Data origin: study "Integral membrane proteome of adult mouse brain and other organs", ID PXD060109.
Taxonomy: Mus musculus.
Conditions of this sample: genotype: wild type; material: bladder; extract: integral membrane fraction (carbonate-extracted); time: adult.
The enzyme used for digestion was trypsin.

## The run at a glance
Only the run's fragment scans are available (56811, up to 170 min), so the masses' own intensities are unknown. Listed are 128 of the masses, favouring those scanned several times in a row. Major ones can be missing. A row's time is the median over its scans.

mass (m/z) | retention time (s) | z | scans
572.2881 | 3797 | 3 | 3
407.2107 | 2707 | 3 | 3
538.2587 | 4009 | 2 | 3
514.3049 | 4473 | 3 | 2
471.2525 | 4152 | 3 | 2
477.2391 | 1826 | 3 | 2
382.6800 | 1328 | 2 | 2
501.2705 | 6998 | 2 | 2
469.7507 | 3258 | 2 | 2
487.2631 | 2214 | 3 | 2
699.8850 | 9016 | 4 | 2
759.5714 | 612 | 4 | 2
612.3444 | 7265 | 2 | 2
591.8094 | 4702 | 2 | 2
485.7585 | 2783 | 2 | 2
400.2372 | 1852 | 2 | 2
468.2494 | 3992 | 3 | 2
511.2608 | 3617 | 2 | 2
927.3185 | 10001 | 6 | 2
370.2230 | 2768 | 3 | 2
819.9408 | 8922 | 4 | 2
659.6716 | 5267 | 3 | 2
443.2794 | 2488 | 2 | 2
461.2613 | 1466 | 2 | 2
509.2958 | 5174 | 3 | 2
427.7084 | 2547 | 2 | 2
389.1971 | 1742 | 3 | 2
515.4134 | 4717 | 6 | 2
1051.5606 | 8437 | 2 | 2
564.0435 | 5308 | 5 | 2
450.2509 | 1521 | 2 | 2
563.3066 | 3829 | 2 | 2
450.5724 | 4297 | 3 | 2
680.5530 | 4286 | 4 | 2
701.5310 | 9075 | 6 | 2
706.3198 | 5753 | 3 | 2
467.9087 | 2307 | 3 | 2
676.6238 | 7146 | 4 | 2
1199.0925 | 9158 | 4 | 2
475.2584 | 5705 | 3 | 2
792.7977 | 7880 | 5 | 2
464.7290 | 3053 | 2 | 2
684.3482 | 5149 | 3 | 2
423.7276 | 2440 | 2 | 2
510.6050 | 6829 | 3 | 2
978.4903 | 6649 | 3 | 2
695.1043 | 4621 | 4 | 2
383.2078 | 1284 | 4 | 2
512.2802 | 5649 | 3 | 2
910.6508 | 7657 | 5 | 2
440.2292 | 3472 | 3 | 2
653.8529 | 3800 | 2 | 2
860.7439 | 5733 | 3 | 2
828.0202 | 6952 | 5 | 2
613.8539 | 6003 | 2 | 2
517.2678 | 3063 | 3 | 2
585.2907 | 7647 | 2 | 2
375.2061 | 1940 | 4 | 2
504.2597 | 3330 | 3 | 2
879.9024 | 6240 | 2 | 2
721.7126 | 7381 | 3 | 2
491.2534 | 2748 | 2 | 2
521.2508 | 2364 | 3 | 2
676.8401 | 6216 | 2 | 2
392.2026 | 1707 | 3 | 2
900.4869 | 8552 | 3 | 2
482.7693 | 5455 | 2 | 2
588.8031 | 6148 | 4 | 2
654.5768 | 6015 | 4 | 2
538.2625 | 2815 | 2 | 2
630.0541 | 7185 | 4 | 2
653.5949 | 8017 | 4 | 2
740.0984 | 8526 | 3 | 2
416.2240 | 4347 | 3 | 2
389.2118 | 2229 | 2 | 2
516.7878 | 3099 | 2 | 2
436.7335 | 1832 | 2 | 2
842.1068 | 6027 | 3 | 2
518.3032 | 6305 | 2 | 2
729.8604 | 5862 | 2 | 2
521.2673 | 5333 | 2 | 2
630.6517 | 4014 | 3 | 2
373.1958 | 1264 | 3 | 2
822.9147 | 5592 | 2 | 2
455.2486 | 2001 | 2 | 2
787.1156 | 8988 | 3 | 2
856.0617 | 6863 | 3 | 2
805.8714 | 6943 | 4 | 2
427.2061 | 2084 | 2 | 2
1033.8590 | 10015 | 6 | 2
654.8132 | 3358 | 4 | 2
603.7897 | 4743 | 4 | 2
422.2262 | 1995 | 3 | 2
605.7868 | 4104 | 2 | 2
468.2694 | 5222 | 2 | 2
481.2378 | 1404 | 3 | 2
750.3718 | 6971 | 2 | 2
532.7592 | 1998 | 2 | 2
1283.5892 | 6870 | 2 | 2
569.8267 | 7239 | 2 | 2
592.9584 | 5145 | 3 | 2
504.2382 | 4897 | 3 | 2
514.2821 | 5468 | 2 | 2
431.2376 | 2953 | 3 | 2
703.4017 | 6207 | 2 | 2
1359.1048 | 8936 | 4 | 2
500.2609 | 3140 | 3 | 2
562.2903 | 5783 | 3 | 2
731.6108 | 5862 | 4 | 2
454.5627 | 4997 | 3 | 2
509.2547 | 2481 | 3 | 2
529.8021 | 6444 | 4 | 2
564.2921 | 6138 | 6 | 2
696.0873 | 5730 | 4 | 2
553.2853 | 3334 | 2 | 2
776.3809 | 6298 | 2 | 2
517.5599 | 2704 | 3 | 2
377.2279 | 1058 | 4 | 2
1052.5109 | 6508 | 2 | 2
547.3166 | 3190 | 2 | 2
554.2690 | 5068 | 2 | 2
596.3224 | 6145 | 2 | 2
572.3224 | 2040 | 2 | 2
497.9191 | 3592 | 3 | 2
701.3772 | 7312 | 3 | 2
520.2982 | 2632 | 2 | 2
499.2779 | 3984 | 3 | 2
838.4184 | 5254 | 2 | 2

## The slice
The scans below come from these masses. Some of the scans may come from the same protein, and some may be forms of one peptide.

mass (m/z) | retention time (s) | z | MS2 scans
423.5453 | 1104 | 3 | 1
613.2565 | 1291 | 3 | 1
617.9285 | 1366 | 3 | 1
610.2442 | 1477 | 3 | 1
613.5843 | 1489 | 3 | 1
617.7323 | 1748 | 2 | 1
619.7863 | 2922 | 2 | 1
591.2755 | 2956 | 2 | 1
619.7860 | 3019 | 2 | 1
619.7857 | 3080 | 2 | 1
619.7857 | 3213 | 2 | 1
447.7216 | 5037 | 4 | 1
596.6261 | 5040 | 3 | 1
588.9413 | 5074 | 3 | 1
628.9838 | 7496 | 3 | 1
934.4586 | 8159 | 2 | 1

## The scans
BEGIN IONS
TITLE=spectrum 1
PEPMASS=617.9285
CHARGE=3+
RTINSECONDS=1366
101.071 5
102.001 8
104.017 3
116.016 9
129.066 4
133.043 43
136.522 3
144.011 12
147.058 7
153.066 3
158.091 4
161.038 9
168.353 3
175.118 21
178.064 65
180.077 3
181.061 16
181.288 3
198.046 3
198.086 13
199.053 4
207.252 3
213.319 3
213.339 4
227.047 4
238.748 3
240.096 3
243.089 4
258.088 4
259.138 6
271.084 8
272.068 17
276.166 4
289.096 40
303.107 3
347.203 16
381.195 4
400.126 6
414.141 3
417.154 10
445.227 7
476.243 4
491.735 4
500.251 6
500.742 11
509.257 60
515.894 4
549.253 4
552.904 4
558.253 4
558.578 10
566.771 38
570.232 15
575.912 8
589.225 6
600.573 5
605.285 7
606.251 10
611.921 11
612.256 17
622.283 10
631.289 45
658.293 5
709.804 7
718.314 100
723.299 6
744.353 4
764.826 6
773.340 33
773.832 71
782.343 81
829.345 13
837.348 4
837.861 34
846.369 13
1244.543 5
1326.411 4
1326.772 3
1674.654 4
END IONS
Best hit: C(+57.02)QQC(+71.04)EDQQREEATR
Match confidence: 90%
Alternatives: none in contention
From: Sarcolemmal membrane-associated protein (Slmap, Q3URD3)
Peak labels: 175.12 [y1] | 276.17 [y2] | 347.20 [y3] | 476.24 [y4] | 605.29 [y5] | 381.20 [y6^2] | 445.23 [y7^2] | 509.26 [y8^2] | 566.77 [y9^2] | 631.29 [y10^2] | 718.31 [y11^2] | 782.34 [y12^2] | 846.37 [y13^2] | 289.10 [b2] | 417.15 [b3] | 158.09 [y1-NH3] | 259.14 [y2-NH3] | 744.35 [y6-NH3] | 500.25 [y8-H2O^2] | 500.74 [y8-NH3^2] | 558.25 [y9-NH3^2] | 1244.54 [y10-NH3] | 622.28 [y10-H2O^2] | 709.80 [y11-NH3^2] | 773.34 [y12-H2O^2] | 773.83 [y12-NH3^2] | 837.86 [y13-NH3^2] | 271.08 [b2-H2O] | 272.07 [b2-NH3] | 400.13 [b3-NH3] | 133.04 [a1] | 611.92 [prec-H2O^3] | 612.26 [prec-NH3^3] | 101.07 [imm(Q)]

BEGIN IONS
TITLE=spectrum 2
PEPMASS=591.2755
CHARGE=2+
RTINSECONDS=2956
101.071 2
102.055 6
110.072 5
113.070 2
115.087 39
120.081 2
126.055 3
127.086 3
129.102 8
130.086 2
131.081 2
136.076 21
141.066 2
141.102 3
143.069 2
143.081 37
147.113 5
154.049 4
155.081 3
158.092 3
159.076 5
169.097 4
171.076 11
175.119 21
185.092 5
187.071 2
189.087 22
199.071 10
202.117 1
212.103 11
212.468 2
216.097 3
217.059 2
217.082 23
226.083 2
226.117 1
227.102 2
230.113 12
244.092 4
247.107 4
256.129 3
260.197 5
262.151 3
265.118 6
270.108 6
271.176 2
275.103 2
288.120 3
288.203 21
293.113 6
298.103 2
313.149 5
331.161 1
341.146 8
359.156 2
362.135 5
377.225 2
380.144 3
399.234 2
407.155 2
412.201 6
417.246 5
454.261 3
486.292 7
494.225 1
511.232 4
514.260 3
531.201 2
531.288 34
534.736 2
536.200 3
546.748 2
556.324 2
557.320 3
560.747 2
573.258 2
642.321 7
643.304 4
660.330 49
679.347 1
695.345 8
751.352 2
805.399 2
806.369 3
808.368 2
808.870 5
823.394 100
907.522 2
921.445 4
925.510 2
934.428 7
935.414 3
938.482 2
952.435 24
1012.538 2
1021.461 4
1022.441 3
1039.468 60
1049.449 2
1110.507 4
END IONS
Best hit: AASEYENEIR
Match confidence: 99%
Alternatives: none in contention
From: Sarcolemmal membrane-associated protein (Slmap, Q3URD3)
Peak labels: 175.12 [y1] | 288.20 [y2] | 417.25 [y3] | 531.29 [y4] | 660.33 [y5] | 823.39 [y6] | 412.20 [y6^2] | 952.44 [y7] | 1039.47 [y8] | 1110.51 [y9] | 143.08 [b2] | 230.11 [b3] | 359.16 [b4] | 158.09 [y1-NH3] | 271.18 [y2-NH3] | 399.23 [y3-H2O] | 514.26 [y4-NH3] | 642.32 [y5-H2O] | 643.30 [y5-NH3] | 806.37 [y6-NH3] | 934.43 [y7-H2O] | 935.41 [y7-NH3] | 1021.46 [y8-H2O] | 1022.44 [y8-NH3] | 511.23 [y8-H2O^2] | 546.75 [y9-H2O^2] | 212.10 [b3-H2O] | 341.15 [b4-H2O] | 115.09 [a2] | 202.12 [a3] | 331.16 [a4] | 131.08 [int(AS-CO)] | 141.07 [int(AS-H2O)] | 159.08 [int(AS)] | 189.09 [int(SE-CO)] | 199.07 [int(SE-H2O)] | 216.10 [int(EN-CO)] | 217.08 [int(SE)] | 226.08 [int(EN-H2O)] | 244.09 [int(EN)] | 265.12 [int(EY-CO)] | 270.11 [int(ASE-H2O)] | 275.10 [int(EY-H2O)] | 288.12 [int(ASE)] | 293.11 [int(EY)] | 362.14 [int(SEY-H2O)] | 380.14 [int(SEY)] | 407.16 [int(YEN)] | 536.20 [int(EYEN)] | 102.06 [imm(E)] | 136.08 [imm(Y)]

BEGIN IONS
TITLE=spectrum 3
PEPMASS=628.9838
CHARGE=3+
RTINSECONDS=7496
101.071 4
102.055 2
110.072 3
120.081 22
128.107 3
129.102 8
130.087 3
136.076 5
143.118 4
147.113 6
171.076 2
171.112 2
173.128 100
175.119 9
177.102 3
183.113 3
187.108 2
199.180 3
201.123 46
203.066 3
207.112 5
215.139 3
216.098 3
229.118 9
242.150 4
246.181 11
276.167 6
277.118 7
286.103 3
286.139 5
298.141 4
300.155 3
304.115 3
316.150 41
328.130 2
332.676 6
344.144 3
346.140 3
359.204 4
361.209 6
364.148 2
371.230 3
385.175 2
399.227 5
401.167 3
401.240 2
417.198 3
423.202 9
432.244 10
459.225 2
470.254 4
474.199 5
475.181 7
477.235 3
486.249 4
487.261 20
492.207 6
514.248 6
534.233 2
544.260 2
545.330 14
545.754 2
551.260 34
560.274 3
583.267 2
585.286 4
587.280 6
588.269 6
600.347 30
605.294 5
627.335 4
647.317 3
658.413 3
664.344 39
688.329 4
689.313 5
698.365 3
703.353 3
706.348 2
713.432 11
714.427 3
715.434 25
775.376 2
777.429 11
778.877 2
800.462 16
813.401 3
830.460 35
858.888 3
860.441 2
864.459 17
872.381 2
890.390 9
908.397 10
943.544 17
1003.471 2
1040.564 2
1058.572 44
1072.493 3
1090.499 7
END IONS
Best hit: QSFELTSDLSILQM(+15.99)TR
Match confidence: 99%
Alternatives: none in contention
From: Sarcolemmal membrane-associated protein (Slmap, Q3URD3)
Peak labels: 175.12 [y1] | 276.17 [y2] | 423.20 [y3] | 551.26 [y4] | 664.34 [y5] | 332.68 [y5^2] | 777.43 [y6] | 864.46 [y7] | 216.10 [b2] | 492.21 [b4] | 605.29 [b5] | 908.40 [b8] | 359.20 [y3-CH4SO] | 487.26 [y4-CH4SO] | 534.23 [y4-NH3] | 600.35 [y5-CH4SO] | 647.32 [y5-NH3] | 713.43 [y6-CH4SO] | 800.46 [y7-CH4SO] | 346.14 [b3-NH3] | 474.20 [b4-H2O] | 475.18 [b4-NH3] | 587.28 [b5-H2O] | 588.27 [b5-NH3] | 688.33 [b6-H2O] | 689.31 [b6-NH3] | 890.39 [b8-H2O] | 1003.47 [b9-H2O] | 1090.50 [b10-H2O] | 101.07 [a1] | 286.10 [int(TSD-H2O)] | 304.12 [int(TSD)] | 364.15 [int(SFE)] | 417.20 [int(LTSD)] | 477.24 [int(SFEL)] | 102.06 [imm(E)] | 120.08 [imm(F)]
Likely also present: SLDLDGIIADVK [z=2] - 147.11 [y1] | 201.12 [b2] | 246.18 [y2] | 316.15 [b3] | 361.21 [y3] | 432.24 [y4] | 544.26 [b5] | 545.33 [y5] | 658.41 [y6] | 715.43 [y7] | 830.46 [y8] | 943.54 [y9] | 1058.57 [y10]

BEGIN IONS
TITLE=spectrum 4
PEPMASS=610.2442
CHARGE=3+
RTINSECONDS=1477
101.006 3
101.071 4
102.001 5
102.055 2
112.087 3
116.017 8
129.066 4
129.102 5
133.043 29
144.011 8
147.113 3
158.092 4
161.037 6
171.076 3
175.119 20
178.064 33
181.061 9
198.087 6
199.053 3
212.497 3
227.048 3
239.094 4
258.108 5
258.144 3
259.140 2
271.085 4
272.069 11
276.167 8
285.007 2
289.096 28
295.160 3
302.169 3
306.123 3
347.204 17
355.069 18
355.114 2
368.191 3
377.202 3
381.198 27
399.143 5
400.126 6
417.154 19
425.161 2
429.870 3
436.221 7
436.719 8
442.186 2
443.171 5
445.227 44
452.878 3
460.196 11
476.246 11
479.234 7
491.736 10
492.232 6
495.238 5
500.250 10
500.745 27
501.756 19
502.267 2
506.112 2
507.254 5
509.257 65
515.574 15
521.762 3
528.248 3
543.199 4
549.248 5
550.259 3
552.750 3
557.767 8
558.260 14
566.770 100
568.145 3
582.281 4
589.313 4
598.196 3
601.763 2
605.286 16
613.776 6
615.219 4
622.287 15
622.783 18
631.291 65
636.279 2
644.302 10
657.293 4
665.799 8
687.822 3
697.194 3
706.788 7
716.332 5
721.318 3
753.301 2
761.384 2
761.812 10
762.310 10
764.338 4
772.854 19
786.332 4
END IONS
Compared with scan 1, the neutral mass is about 23.05 Da lighter. The peaks in common include that scan's y3, y4, y5, y6^2, y7^2, y8^2, y9^2 and y10^2. Moved by the same mass, divided by the ion's charge: scan 1's y11^2 to 706.79.
Best hit: C(+57.02)QQC(+47.98)EDQQREEATR
Match confidence: 90%
Alternatives: none in contention
From: Sarcolemmal membrane-associated protein (Slmap, Q3URD3)
Peak labels: 175.12 [y1] | 276.17 [y2] | 347.20 [y3] | 476.25 [y4] | 605.29 [y5] | 761.38 [y6] | 381.20 [y6^2] | 445.23 [y7^2] | 509.26 [y8^2] | 566.77 [y9^2] | 631.29 [y10^2] | 706.79 [y11^2] | 289.10 [b2] | 417.15 [b3] | 568.15 [b4] | 697.19 [b5] | 158.09 [y1-NH3] | 259.14 [y2-NH3] | 436.22 [y7-H2O^2] | 436.72 [y7-NH3^2] | 500.25 [y8-H2O^2] | 500.75 [y8-NH3^2] | 557.77 [y9-H2O^2] | 558.26 [y9-NH3^2] | 622.29 [y10-H2O^2] | 622.78 [y10-NH3^2] | 761.81 [y12-H2O^2] | 762.31 [y12-NH3^2] | 271.09 [b2-H2O] | 272.07 [b2-NH3] | 399.14 [b3-H2O] | 400.13 [b3-NH3] | 133.04 [a1] | 528.25 [int(DQQR)] | 101.07 [imm(Q)] | 102.06 [imm(E)] | 112.09 [imm(R-NH3)]

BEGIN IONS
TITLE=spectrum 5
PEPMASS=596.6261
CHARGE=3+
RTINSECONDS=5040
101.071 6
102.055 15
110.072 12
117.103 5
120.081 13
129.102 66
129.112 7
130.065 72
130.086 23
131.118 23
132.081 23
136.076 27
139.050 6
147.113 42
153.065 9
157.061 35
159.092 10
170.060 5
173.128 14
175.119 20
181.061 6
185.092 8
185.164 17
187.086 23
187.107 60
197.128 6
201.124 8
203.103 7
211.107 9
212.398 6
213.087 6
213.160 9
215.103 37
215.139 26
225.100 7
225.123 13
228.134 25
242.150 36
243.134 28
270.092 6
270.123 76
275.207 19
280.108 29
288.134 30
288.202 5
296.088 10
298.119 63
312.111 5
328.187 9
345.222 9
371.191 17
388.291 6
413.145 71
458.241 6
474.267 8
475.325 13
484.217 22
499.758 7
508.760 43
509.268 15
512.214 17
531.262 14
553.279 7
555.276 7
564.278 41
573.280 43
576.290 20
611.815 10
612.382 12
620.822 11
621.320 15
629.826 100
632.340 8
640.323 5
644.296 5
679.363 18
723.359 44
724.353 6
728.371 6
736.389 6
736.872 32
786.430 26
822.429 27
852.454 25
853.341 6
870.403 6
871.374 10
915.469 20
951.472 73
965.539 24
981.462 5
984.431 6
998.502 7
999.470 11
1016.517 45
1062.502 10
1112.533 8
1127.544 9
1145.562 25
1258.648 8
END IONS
Best hit: EWDVLETEC(+71.04)HSLKK
Match confidence: 90%
Alternatives: none in contention
From: Sarcolemmal membrane-associated protein (Slmap, Q3URD3)
Peak labels: 147.11 [y1] | 275.21 [y2] | 388.29 [y3] | 475.33 [y4] | 612.38 [y5] | 786.43 [y6] | 915.47 [y7] | 458.24 [y7^2] | 1016.52 [y8] | 508.76 [y8^2] | 1145.56 [y9] | 573.28 [y9^2] | 1258.65 [y10] | 629.83 [y10^2] | 679.36 [y11^2] | 736.87 [y12^2] | 129.10 [y1-H2O] | 130.09 [y1-NH3] | 998.50 [y8-H2O] | 499.76 [y8-H2O^2] | 1127.54 [y9-H2O] | 564.28 [y9-H2O^2] | 620.82 [y10-H2O^2] | 621.32 [y10-NH3^2] | 298.12 [b2-H2O] | 413.15 [b3-H2O] | 512.21 [b4-H2O] | 984.43 [b8-H2O] | 102.06 [a1] | 288.13 [a2] | 328.19 [int(DVL)] | 110.07 [imm(H)] | 159.09 [imm(W)]

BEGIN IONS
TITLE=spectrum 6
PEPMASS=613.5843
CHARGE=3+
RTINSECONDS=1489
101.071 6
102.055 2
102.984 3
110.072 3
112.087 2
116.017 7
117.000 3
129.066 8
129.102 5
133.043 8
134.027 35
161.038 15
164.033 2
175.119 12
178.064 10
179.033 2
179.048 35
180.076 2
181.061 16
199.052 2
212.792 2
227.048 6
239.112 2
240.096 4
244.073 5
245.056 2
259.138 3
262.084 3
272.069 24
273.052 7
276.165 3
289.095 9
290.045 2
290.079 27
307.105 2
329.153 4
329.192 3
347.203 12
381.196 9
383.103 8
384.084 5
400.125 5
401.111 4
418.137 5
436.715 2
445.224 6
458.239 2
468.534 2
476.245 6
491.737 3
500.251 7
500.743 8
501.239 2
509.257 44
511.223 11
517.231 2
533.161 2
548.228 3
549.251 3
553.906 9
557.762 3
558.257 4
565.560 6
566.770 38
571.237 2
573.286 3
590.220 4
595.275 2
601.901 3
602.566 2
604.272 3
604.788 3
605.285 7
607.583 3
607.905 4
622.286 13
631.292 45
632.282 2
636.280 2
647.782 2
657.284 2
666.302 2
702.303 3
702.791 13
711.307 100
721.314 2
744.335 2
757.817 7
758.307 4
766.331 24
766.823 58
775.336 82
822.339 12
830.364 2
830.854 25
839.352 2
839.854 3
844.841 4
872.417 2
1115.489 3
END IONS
Compared with scan 4, this peptide measures about 10.02 Da heavier. Recurring here: scan 4's y3, y4, y5, y6^2, y7^2, y8^2, y9^2 and y10^2.
Best hit: C(+57.02)Q(+0.98)QC(+57.02)EDQQREEATR
Match confidence: 99%
Alternatives: none in contention
From: Sarcolemmal membrane-associated protein (Slmap, Q3URD3)
Peak labels: 175.12 [y1] | 276.17 [y2] | 347.20 [y3] | 476.25 [y4] | 605.29 [y5] | 381.20 [y6^2] | 445.22 [y7^2] | 509.26 [y8^2] | 566.77 [y9^2] | 631.29 [y10^2] | 711.31 [y11^2] | 775.34 [y12^2] | 839.85 [y13^2] | 290.08 [b2] | 418.14 [b3] | 259.14 [y2-NH3] | 329.19 [y3-H2O] | 458.24 [y4-H2O] | 872.42 [y7-NH3] | 436.72 [y7-NH3^2] | 500.25 [y8-H2O^2] | 500.74 [y8-NH3^2] | 1115.49 [y9-NH3] | 557.76 [y9-H2O^2] | 558.26 [y9-NH3^2] | 622.29 [y10-H2O^2] | 702.30 [y11-H2O^2] | 702.79 [y11-NH3^2] | 766.33 [y12-H2O^2] | 766.82 [y12-NH3^2] | 830.85 [y13-H2O^2] | 272.07 [b2-H2O] | 273.05 [b2-NH3] | 400.13 [b3-H2O] | 401.11 [b3-NH3] | 133.04 [a1] | 262.08 [a2] | 607.58 [prec-H2O^3] | 607.91 [prec-NH3^3] | 289.10 [int(QC(+57.02))] | 533.16 [int(QC(+57.02)ED)] | 101.07 [imm(Q)] | 102.06 [imm(E)] | 112.09 [imm(R-NH3)]

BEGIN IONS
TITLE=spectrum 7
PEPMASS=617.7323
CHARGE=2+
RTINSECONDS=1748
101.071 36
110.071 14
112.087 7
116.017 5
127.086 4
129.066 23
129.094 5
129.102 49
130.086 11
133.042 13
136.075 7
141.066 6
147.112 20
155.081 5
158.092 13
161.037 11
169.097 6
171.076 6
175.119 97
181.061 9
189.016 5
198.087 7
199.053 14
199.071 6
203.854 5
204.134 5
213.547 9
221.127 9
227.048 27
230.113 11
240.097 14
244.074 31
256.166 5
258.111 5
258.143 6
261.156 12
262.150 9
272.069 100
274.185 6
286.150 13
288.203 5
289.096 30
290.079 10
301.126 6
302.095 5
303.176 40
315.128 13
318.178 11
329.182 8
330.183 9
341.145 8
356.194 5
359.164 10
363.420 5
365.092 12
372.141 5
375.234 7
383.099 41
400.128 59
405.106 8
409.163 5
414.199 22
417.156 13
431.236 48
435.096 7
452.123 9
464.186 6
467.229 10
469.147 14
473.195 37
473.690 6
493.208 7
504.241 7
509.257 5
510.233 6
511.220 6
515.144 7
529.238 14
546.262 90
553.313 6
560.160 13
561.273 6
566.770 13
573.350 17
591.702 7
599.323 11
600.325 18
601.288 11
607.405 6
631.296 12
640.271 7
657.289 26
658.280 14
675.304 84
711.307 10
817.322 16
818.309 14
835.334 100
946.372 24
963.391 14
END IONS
Best hit: C(+57.02)Q(-17.03)QC(+57.02)EDQQR
Match confidence: 40%
Alternatives: C(+57.02)QQ(-17.03)C(+57.02)EDQQR 35%
The doubt is over which residue is modified.
From: Sarcolemmal membrane-associated protein (Slmap, Q3URD3), if the peptide is right
Peak labels for the first candidate: 175.12 [y1] | 303.18 [y2] | 431.24 [y3] | 546.26 [y4] | 675.30 [y5] | 835.33 [y6] | 963.39 [y7] | 272.07 [b2] | 400.13 [b3] | 560.16 [b4] | 158.09 [y1-NH3] | 286.15 [y2-NH3] | 529.24 [y4-NH3] | 657.29 [y5-H2O] | 658.28 [y5-NH3] | 817.32 [y6-H2O] | 818.31 [y6-NH3] | 409.16 [y6-H2O^2] | 946.37 [y7-NH3] | 473.20 [y7-H2O^2] | 473.69 [y7-NH3^2] | 383.10 [b3-NH3] | 133.04 [a1] | 244.07 [a2] | 240.10 [int(Q(-17.03)Q)] | 289.10 [int(QC(+57.02))] | 290.08 [int(C(+57.02)E)] | 405.11 [int(C(+57.02)ED)] | 101.07 [imm(Q)] | 112.09 [imm(R-NH3)]

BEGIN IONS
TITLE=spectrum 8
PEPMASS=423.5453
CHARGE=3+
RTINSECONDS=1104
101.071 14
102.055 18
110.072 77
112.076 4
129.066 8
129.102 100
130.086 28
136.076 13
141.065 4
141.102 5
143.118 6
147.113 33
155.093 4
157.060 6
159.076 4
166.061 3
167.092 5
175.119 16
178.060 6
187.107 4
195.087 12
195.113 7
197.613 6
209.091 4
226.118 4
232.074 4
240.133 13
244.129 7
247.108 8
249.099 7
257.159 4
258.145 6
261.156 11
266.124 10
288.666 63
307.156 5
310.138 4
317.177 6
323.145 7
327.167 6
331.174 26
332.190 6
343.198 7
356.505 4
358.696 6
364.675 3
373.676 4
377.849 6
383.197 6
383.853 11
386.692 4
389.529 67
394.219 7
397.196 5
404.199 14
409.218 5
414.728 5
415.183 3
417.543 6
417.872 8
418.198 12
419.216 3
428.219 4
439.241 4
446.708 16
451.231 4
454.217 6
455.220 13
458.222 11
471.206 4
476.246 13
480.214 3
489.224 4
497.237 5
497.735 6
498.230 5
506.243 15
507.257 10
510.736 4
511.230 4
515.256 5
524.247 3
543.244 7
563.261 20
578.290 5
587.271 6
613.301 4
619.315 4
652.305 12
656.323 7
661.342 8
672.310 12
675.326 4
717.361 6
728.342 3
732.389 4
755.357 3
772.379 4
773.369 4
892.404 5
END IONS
Best hit: (+27.99)-QEKELHNSQK
Match confidence: 90%
Alternatives: none in contention
From: Sarcolemmal membrane-associated protein (Slmap, Q3URD3)
Peak labels: 147.11 [y1] | 476.25 [y4] | 613.30 [y5] | 307.16 [y5^2] | 428.22 [y7^2] | 157.06 [b1] | 543.24 [b4] | 656.32 [b5] | 397.20 [b6^2] | 454.22 [b7^2] | 497.74 [b8^2] | 129.10 [y1-H2O] | 130.09 [y1-NH3] | 257.16 [y2-H2O] | 258.15 [y2-NH3] | 419.22 [y7-H2O^2] | 489.22 [b8-NH3^2] | 129.07 [a1] | 417.54 [prec-H2O^3] | 417.87 [prec-NH3^3] | 101.07 [imm(Q)] | 102.06 [imm(E)] | 110.07 [imm(H)]

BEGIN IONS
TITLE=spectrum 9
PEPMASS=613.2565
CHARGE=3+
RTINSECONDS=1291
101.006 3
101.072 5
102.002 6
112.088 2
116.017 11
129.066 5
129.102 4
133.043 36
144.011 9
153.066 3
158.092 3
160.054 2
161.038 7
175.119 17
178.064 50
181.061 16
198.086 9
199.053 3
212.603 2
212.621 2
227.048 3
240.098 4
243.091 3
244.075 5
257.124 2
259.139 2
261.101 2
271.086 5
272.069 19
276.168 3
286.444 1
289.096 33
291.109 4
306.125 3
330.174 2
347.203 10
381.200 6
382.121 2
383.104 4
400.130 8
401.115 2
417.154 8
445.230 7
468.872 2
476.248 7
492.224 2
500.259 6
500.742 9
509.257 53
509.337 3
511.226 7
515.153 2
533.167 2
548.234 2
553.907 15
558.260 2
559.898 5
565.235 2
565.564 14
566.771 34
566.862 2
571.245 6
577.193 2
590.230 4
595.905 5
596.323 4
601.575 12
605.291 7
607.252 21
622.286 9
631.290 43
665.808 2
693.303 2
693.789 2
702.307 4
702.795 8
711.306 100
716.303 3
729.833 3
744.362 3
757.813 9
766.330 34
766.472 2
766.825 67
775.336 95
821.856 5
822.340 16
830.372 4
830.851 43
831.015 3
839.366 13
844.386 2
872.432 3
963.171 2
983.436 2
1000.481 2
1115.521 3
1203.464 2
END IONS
Compared with scan 6, the neutral mass is about 0.98 Da lighter. Recurring here: scan 6's y5, y6^2, y7^2, y8^2, y9^2, y10^2, y11^2 and y12^2. Moved by the same mass, divided by the ion's charge: that scan's b2 to 289.10, b3 to 417.15, y13^2 to 839.37.
Best hit: C(+57.02)QQC(+57.02)EDQQREEATR
Match confidence: 99%
Alternatives: none in contention
From: Sarcolemmal membrane-associated protein (Slmap, Q3URD3)
Peak labels: 175.12 [y1] | 276.17 [y2] | 347.20 [y3] | 476.25 [y4] | 605.29 [y5] | 381.20 [y6^2] | 445.23 [y7^2] | 509.26 [y8^2] | 566.77 [y9^2] | 631.29 [y10^2] | 711.31 [y11^2] | 775.34 [y12^2] | 839.37 [y13^2] | 289.10 [b2] | 417.15 [b3] | 577.19 [b4] | 158.09 [y1-NH3] | 259.14 [y2-NH3] | 330.17 [y3-NH3] | 744.36 [y6-NH3] | 872.43 [y7-NH3] | 1000.48 [y8-NH3] | 500.26 [y8-H2O^2] | 500.74 [y8-NH3^2] | 1115.52 [y9-NH3] | 558.26 [y9-NH3^2] | 622.29 [y10-H2O^2] | 702.31 [y11-H2O^2] | 702.80 [y11-NH3^2] | 766.33 [y12-H2O^2] | 766.83 [y12-NH3^2] | 830.37 [y13-H2O^2] | 830.85 [y13-NH3^2] | 271.09 [b2-H2O] | 272.07 [b2-NH3] | 400.13 [b3-NH3] | 133.04 [a1] | 261.10 [a2] | 607.25 [prec-H2O^3] | 257.12 [int(QQ)] | 533.17 [int(QC(+57.02)ED)] | 101.07 [imm(Q)] | 112.09 [imm(R-NH3)]

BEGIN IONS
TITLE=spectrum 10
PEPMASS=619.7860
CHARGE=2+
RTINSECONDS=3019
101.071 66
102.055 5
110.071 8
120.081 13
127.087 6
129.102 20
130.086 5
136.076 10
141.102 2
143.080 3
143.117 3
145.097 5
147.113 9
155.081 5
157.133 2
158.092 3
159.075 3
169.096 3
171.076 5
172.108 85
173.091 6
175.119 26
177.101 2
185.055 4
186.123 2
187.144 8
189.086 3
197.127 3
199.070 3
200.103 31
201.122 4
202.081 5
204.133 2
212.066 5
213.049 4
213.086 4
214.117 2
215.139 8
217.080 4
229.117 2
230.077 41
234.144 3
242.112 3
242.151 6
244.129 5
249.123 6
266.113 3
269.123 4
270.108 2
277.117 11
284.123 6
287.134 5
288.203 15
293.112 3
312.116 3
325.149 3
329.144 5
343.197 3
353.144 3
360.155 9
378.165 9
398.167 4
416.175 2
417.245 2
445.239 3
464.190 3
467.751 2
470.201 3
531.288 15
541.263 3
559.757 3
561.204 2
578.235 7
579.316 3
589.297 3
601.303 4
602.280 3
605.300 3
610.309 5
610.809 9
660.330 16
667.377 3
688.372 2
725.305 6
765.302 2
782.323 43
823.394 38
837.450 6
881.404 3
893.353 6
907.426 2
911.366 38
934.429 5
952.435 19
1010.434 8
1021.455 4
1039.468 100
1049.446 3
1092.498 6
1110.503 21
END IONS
Against scan 2, this peptide measures about 57.02 Da heavier. The peaks in common include that scan's y2, y3, y4, y5, y6, y7, y8 and y9. Shifted by that mass: that scan's b2 to 200.10, b3 to 287.13, b4 to 416.18.
Best hit: (+57.02)-AASEYENEIR
Match confidence: 85%
Alternatives: none in contention
From: Sarcolemmal membrane-associated protein (Slmap, Q3URD3)
Peak labels: 175.12 [y1] | 288.20 [y2] | 417.25 [y3] | 531.29 [y4] | 660.33 [y5] | 823.39 [y6] | 952.44 [y7] | 1039.47 [y8] | 1110.50 [y9] | 200.10 [b2] | 287.13 [b3] | 416.18 [b4] | 158.09 [y1-NH3] | 934.43 [y7-H2O] | 1021.46 [y8-H2O] | 1092.50 [y9-H2O] | 269.12 [b3-H2O] | 398.17 [b4-H2O] | 101.07 [a1] | 172.11 [a2] | 159.08 [int(AS)] | 189.09 [int(SE-CO)] | 199.07 [int(SE-H2O)] | 217.08 [int(SE)] | 293.11 [int(EY)] | 102.06 [imm(E)] | 136.08 [imm(Y)]

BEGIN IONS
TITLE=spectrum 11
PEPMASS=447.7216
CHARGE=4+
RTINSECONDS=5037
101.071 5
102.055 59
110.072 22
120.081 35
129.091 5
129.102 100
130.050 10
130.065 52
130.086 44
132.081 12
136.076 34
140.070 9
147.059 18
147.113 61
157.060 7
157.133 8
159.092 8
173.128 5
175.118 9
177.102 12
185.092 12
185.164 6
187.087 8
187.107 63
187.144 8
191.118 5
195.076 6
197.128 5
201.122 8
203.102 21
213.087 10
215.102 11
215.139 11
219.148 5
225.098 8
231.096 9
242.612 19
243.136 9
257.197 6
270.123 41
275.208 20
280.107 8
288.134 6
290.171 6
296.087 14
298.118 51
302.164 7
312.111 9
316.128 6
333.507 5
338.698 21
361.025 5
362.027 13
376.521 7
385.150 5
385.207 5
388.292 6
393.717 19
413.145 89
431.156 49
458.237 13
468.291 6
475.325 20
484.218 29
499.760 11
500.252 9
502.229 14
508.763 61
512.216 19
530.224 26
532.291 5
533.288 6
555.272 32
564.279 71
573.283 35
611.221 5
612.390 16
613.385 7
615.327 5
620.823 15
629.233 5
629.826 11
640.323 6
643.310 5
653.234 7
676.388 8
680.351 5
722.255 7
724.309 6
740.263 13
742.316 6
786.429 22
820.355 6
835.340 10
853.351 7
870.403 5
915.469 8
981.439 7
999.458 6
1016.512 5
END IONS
Same neutral mass as scan 5, at another charge and at about the same time. Shared peaks include that scan's y4, y6, y7, y7^2, y8, y8^2, y9^2 and y10^2.
Best hit: EWDVLETEC(+71.04)HSLKK
Match confidence: 75%
Alternatives: none in contention
From: Sarcolemmal membrane-associated protein (Slmap, Q3URD3), if the peptide is right
Peak labels: 147.11 [y1] | 275.21 [y2] | 388.29 [y3] | 475.33 [y4] | 786.43 [y6] | 393.72 [y6^2] | 915.47 [y7] | 458.24 [y7^2] | 1016.51 [y8] | 508.76 [y8^2] | 573.28 [y9^2] | 629.83 [y10^2] | 316.13 [b2] | 431.16 [b3] | 530.22 [b4] | 643.31 [b5] | 129.10 [y1-H2O] | 130.09 [y1-NH3] | 257.20 [y2-H2O] | 385.21 [y6-NH3^2] | 499.76 [y8-H2O^2] | 500.25 [y8-NH3^2] | 564.28 [y9-H2O^2] | 620.82 [y10-H2O^2] | 298.12 [b2-H2O] | 413.15 [b3-H2O] | 512.22 [b4-H2O] | 102.06 [a1] | 288.13 [a2] | 502.23 [a4] | 173.13 [int(SL-CO)] | 187.11 [int(DV-CO)] | 201.12 [int(SL)] | 203.10 [int(ET-CO)] | 213.09 [int(ET-H2O)] | 215.10 [int(DV)] | 215.14 [int(LE-CO)] | 225.10 [int(HS)] | 231.10 [int(ET)] | 243.14 [int(LE)] | 312.11 [int(C(+71.04)H)] | 110.07 [imm(H)] | 159.09 [imm(W)]

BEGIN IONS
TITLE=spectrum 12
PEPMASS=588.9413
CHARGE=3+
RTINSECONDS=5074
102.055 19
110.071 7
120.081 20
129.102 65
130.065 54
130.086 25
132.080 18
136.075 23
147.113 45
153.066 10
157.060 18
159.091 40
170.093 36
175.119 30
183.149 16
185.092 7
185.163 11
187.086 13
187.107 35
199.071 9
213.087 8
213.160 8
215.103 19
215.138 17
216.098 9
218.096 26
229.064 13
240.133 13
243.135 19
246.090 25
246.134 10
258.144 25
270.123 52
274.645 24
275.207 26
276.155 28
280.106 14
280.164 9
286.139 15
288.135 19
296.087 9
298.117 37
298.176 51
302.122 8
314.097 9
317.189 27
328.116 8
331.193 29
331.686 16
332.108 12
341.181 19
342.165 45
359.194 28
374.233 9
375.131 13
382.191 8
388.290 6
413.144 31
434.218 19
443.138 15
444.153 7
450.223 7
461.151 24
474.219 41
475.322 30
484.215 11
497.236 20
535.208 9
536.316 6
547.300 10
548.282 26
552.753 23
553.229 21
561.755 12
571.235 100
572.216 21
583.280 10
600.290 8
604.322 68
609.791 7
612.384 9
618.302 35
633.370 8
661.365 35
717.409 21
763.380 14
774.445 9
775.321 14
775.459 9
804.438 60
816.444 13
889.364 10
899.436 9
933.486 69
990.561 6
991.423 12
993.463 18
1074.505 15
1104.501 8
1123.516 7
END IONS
Relative to scan 5, this peptide measures about 23.05 Da lighter. Recurring here: scan 5's y1, y2, y3, y4 and y5. Moved by the same mass, divided by the ion's charge: scan 5's y6 to 763.38, y8 to 993.46, y8^2 to 497.24, y9^2 to 561.76, y10^2 to 618.30.
Best hit: EWDVLETEC(+47.98)HSLKK
Match confidence: 90%
Alternatives: none in contention
From: Sarcolemmal membrane-associated protein (Slmap, Q3URD3)
Peak labels: 147.11 [y1] | 275.21 [y2] | 388.29 [y3] | 475.32 [y4] | 612.38 [y5] | 763.38 [y6] | 382.19 [y6^2] | 993.46 [y8] | 497.24 [y8^2] | 561.76 [y9^2] | 618.30 [y10^2] | 129.10 [y1-H2O] | 130.09 [y1-NH3] | 298.18 [y5-NH3^2] | 1104.50 [y9-H2O] | 552.75 [y9-H2O^2] | 609.79 [y10-NH3^2] | 298.12 [b2-H2O] | 413.14 [b3-H2O] | 102.06 [a1] | 288.14 [a2] | 110.07 [imm(H)] | 159.09 [imm(W)]

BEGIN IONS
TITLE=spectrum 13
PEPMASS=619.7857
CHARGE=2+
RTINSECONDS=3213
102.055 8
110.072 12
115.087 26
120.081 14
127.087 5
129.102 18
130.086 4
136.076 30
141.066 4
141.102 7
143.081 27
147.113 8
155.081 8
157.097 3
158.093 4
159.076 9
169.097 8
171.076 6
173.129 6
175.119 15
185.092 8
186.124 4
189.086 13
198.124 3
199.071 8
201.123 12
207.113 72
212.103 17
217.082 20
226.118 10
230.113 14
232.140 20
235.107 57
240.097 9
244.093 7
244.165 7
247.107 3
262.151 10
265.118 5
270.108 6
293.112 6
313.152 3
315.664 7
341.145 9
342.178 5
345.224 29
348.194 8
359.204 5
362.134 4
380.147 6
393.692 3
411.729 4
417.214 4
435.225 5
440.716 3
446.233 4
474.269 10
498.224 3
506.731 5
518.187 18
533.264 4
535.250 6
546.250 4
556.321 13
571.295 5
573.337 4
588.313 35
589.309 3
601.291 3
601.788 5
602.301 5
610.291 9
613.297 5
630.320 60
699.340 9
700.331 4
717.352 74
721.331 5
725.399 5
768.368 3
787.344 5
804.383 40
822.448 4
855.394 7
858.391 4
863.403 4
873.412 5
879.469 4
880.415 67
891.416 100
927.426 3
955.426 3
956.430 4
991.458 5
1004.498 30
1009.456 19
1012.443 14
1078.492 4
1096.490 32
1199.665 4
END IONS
Best hit: AASEYENE(+57.02)IR
Match confidence: 35%
Alternatives: none in contention
From: Sarcolemmal membrane-associated protein (Slmap, Q3URD3), if the peptide is right
Peak labels: 175.12 [y1] | 474.27 [y3] | 588.31 [y4] | 717.35 [y5] | 880.42 [y6] | 440.72 [y6^2] | 1009.46 [y7] | 1096.49 [y8] | 143.08 [b2] | 230.11 [b3] | 158.09 [y1-NH3] | 699.34 [y5-H2O] | 700.33 [y5-NH3] | 212.10 [b3-H2O] | 341.15 [b4-H2O] | 115.09 [a2] | 362.13 [int(SEY-H2O)] | 380.15 [int(SEY)] | 102.06 [imm(E)] | 136.08 [imm(Y)]

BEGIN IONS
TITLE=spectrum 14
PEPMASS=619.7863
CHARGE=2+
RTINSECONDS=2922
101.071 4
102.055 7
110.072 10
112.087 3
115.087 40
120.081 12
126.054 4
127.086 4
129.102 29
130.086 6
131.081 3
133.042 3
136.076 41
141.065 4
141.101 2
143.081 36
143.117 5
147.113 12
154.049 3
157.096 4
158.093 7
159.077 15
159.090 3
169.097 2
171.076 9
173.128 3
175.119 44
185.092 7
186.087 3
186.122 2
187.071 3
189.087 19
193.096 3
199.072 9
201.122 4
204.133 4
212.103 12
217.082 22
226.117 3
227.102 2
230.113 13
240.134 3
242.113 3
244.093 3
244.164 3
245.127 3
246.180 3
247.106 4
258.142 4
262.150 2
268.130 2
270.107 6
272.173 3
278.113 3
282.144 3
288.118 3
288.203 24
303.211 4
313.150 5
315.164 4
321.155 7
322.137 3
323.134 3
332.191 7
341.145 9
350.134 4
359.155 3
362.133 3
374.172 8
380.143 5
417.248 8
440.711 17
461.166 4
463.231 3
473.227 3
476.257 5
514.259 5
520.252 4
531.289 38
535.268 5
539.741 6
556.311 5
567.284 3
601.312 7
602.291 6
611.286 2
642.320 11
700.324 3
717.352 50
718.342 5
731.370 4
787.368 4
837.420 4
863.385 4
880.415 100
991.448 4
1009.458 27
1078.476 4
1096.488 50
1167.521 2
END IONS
Same precursor as scan 10, but 2 min earlier. A modification may sit on another residue here, which would move the fragments between the two sites. Shared peaks include that scan's y1, y2, y3 and y4.
Best hit: AASEYE(+57.02)NEIR
Match confidence: 90%
Alternatives: none in contention
From: Sarcolemmal membrane-associated protein (Slmap, Q3URD3)
Peak labels: 175.12 [y1] | 288.20 [y2] | 417.25 [y3] | 531.29 [y4] | 717.35 [y5] | 880.42 [y6] | 440.71 [y6^2] | 1009.46 [y7] | 1096.49 [y8] | 1167.52 [y9] | 143.08 [b2] | 230.11 [b3] | 359.16 [b4] | 158.09 [y1-NH3] | 514.26 [y4-NH3] | 700.32 [y5-NH3] | 863.39 [y6-NH3] | 991.45 [y7-H2O] | 1078.48 [y8-H2O] | 539.74 [y8-H2O^2] | 212.10 [b3-H2O] | 341.15 [b4-H2O] | 115.09 [a2] | 131.08 [int(AS-CO)] | 141.07 [int(AS-H2O)] | 159.08 [int(AS)] | 189.09 [int(SE-CO)] | 199.07 [int(SE-H2O)] | 217.08 [int(SE)] | 244.09 [int(NE)] | 270.11 [int(ASE-H2O)] | 288.12 [int(ASE)] | 322.14 [int(YE(+57.02)-CO)] | 350.13 [int(YE(+57.02))] | 362.13 [int(SEY-H2O)] | 380.14 [int(SEY)] | 102.06 [imm(E)] | 112.09 [imm(R-NH3)] | 136.08 [imm(Y)]

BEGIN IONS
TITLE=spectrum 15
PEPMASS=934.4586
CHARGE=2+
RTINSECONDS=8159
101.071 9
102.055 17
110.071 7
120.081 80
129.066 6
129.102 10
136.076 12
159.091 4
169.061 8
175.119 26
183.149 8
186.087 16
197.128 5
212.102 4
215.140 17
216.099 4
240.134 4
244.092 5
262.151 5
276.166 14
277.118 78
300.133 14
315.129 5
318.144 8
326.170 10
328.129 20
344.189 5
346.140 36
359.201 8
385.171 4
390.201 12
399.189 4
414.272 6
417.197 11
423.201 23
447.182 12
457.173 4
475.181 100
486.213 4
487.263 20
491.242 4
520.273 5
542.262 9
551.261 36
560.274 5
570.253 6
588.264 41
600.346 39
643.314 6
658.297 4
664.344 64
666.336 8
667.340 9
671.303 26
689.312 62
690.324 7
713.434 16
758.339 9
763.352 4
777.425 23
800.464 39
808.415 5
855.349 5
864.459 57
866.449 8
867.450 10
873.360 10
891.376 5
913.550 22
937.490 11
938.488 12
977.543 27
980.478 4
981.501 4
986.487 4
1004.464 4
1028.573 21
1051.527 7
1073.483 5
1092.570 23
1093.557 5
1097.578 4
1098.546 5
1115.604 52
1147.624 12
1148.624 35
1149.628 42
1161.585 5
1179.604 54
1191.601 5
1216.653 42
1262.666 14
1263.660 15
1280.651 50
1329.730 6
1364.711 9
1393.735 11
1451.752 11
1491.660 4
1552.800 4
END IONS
Against scan 3, this peptide measures about 17.03 Da lighter. Recurring here: scan 3's y1, y2, y3, y4, y5, y6 and y7. Moved by the same mass: that scan's b4 to 475.18, b5 to 588.26, b8 to 891.38.
Best hit: (-17.03)-QSFELTSDLSILQM(+15.99)TR
Match confidence: 99%
Alternatives: none in contention
From: Sarcolemmal membrane-associated protein (Slmap, Q3URD3)
Peak labels: 175.12 [y1] | 276.17 [y2] | 423.20 [y3] | 551.26 [y4] | 664.34 [y5] | 777.43 [y6] | 864.46 [y7] | 977.54 [y8] | 1092.57 [y9] | 1179.60 [y10] | 1280.65 [y11] | 1393.74 [y12] | 346.14 [b3] | 475.18 [b4] | 588.26 [b5] | 689.31 [b6] | 891.38 [b8] | 1004.46 [b9] | 359.20 [y3-CH4SO] | 487.26 [y4-CH4SO] | 600.35 [y5-CH4SO] | 713.43 [y6-CH4SO] | 800.46 [y7-CH4SO] | 913.55 [y8-CH4SO] | 1028.57 [y9-CH4SO] | 1115.60 [y10-CH4SO] | 1161.59 [y10-H2O] | 1216.65 [y11-CH4SO] | 1329.73 [y12-CH4SO] | 328.13 [b3-H2O] | 457.17 [b4-H2O] | 570.25 [b5-H2O] | 671.30 [b6-H2O] | 758.34 [b7-H2O] | 873.36 [b8-H2O] | 1073.48 [b10-H2O] | 318.14 [a3] | 560.27 [a5] | 197.13 [int(LT-H2O)] | 215.14 [int(LT)] | 277.12 [int(FE)] | 390.20 [int(FEL)] | 417.20 [int(LTSD)] | 101.07 [imm(Q)] | 102.06 [imm(E)] | 120.08 [imm(F)]
Likely also present: GQETSTNPIASIFAWSR [z=2] - 186.09 [b2] | 262.15 [y2] | 315.13 [b3] | 666.34 [y5] | 866.45 [y7] | 937.49 [y8] | 1147.62 [y10]

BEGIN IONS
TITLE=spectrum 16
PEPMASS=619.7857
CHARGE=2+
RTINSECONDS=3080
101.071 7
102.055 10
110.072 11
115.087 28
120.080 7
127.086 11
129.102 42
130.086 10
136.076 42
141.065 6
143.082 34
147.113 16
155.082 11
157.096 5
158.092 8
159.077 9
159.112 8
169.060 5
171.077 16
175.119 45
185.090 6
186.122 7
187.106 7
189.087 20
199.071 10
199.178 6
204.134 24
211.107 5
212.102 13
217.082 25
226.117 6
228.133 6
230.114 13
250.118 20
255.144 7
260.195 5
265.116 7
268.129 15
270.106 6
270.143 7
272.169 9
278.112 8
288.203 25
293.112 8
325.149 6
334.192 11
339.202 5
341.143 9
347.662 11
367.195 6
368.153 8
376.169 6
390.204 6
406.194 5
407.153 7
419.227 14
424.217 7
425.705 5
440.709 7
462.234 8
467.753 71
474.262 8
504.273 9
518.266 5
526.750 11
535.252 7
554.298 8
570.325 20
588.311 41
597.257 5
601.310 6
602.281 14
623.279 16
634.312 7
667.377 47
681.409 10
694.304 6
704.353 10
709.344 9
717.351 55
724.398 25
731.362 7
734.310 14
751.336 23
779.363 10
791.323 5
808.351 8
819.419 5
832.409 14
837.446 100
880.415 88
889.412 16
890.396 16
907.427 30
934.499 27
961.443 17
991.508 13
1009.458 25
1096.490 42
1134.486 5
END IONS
The same precursor as scan 14, but 3 min later. A modification may sit on another residue here, which would move the fragments between the two sites. The peaks in common include that scan's b3, y1, y2, y5, y6, y6^2, y7 and y8.
Best hit: AASEYENE(+57.02)IR
Match confidence: 90%
Alternatives: none in contention
From: Sarcolemmal membrane-associated protein (Slmap, Q3URD3)
Peak labels: 175.12 [y1] | 288.20 [y2] | 474.26 [y3] | 588.31 [y4] | 717.35 [y5] | 880.42 [y6] | 440.71 [y6^2] | 1009.46 [y7] | 1096.49 [y8] | 143.08 [b2] | 230.11 [b3] | 158.09 [y1-NH3] | 212.10 [b3-H2O] | 341.14 [b4-H2O] | 115.09 [a2] | 407.15 [int(YEN)] | 102.06 [imm(E)] | 136.08 [imm(Y)]

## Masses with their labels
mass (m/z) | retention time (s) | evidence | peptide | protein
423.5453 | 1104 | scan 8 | (+27.99)-QEKELHNSQK | Slmap
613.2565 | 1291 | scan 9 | C(+57.02)QQC(+57.02)EDQQREEATR | Slmap
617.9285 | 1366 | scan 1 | C(+57.02)QQC(+71.04)EDQQREEATR | Slmap
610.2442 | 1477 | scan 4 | C(+57.02)QQC(+47.98)EDQQREEATR | Slmap
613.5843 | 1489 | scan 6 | C(+57.02)Q(+0.98)QC(+57.02)EDQQREEATR | Slmap
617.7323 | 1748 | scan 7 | C(+57.02)Q(-17.03)QC(+57.02)EDQQR (only a guess) | Slmap, if the peptide is right
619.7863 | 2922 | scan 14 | AASEYE(+57.02)NEIR | Slmap
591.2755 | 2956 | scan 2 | AASEYENEIR | Slmap
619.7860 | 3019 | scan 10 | (+57.02)-AASEYENEIR | Slmap
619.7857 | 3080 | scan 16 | AASEYENE(+57.02)IR | Slmap
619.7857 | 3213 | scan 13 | AASEYENE(+57.02)IR (only a guess) | Slmap, if the peptide is right
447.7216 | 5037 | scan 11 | EWDVLETEC(+71.04)HSLKK (uncertain) | Slmap, if the peptide is right
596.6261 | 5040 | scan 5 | EWDVLETEC(+71.04)HSLKK | Slmap
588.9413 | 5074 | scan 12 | EWDVLETEC(+47.98)HSLKK | Slmap
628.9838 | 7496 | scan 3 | QSFELTSDLSILQM(+15.99)TR | Slmap
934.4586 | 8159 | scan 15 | (-17.03)-QSFELTSDLSILQM(+15.99)TR | Slmap

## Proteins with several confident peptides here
- Scans 1, 2, 3, 4, 5, 6, 8, 9, 10, 12, 14, 15 and 16: 5 peptides of Sarcolemmal membrane-associated protein (Slmap, Q3URD3). These scans cover residues 639-648, 658-671, 682-695 and 707-732 of its 845 residues. Scans 7, 11 and 13 may belong here too.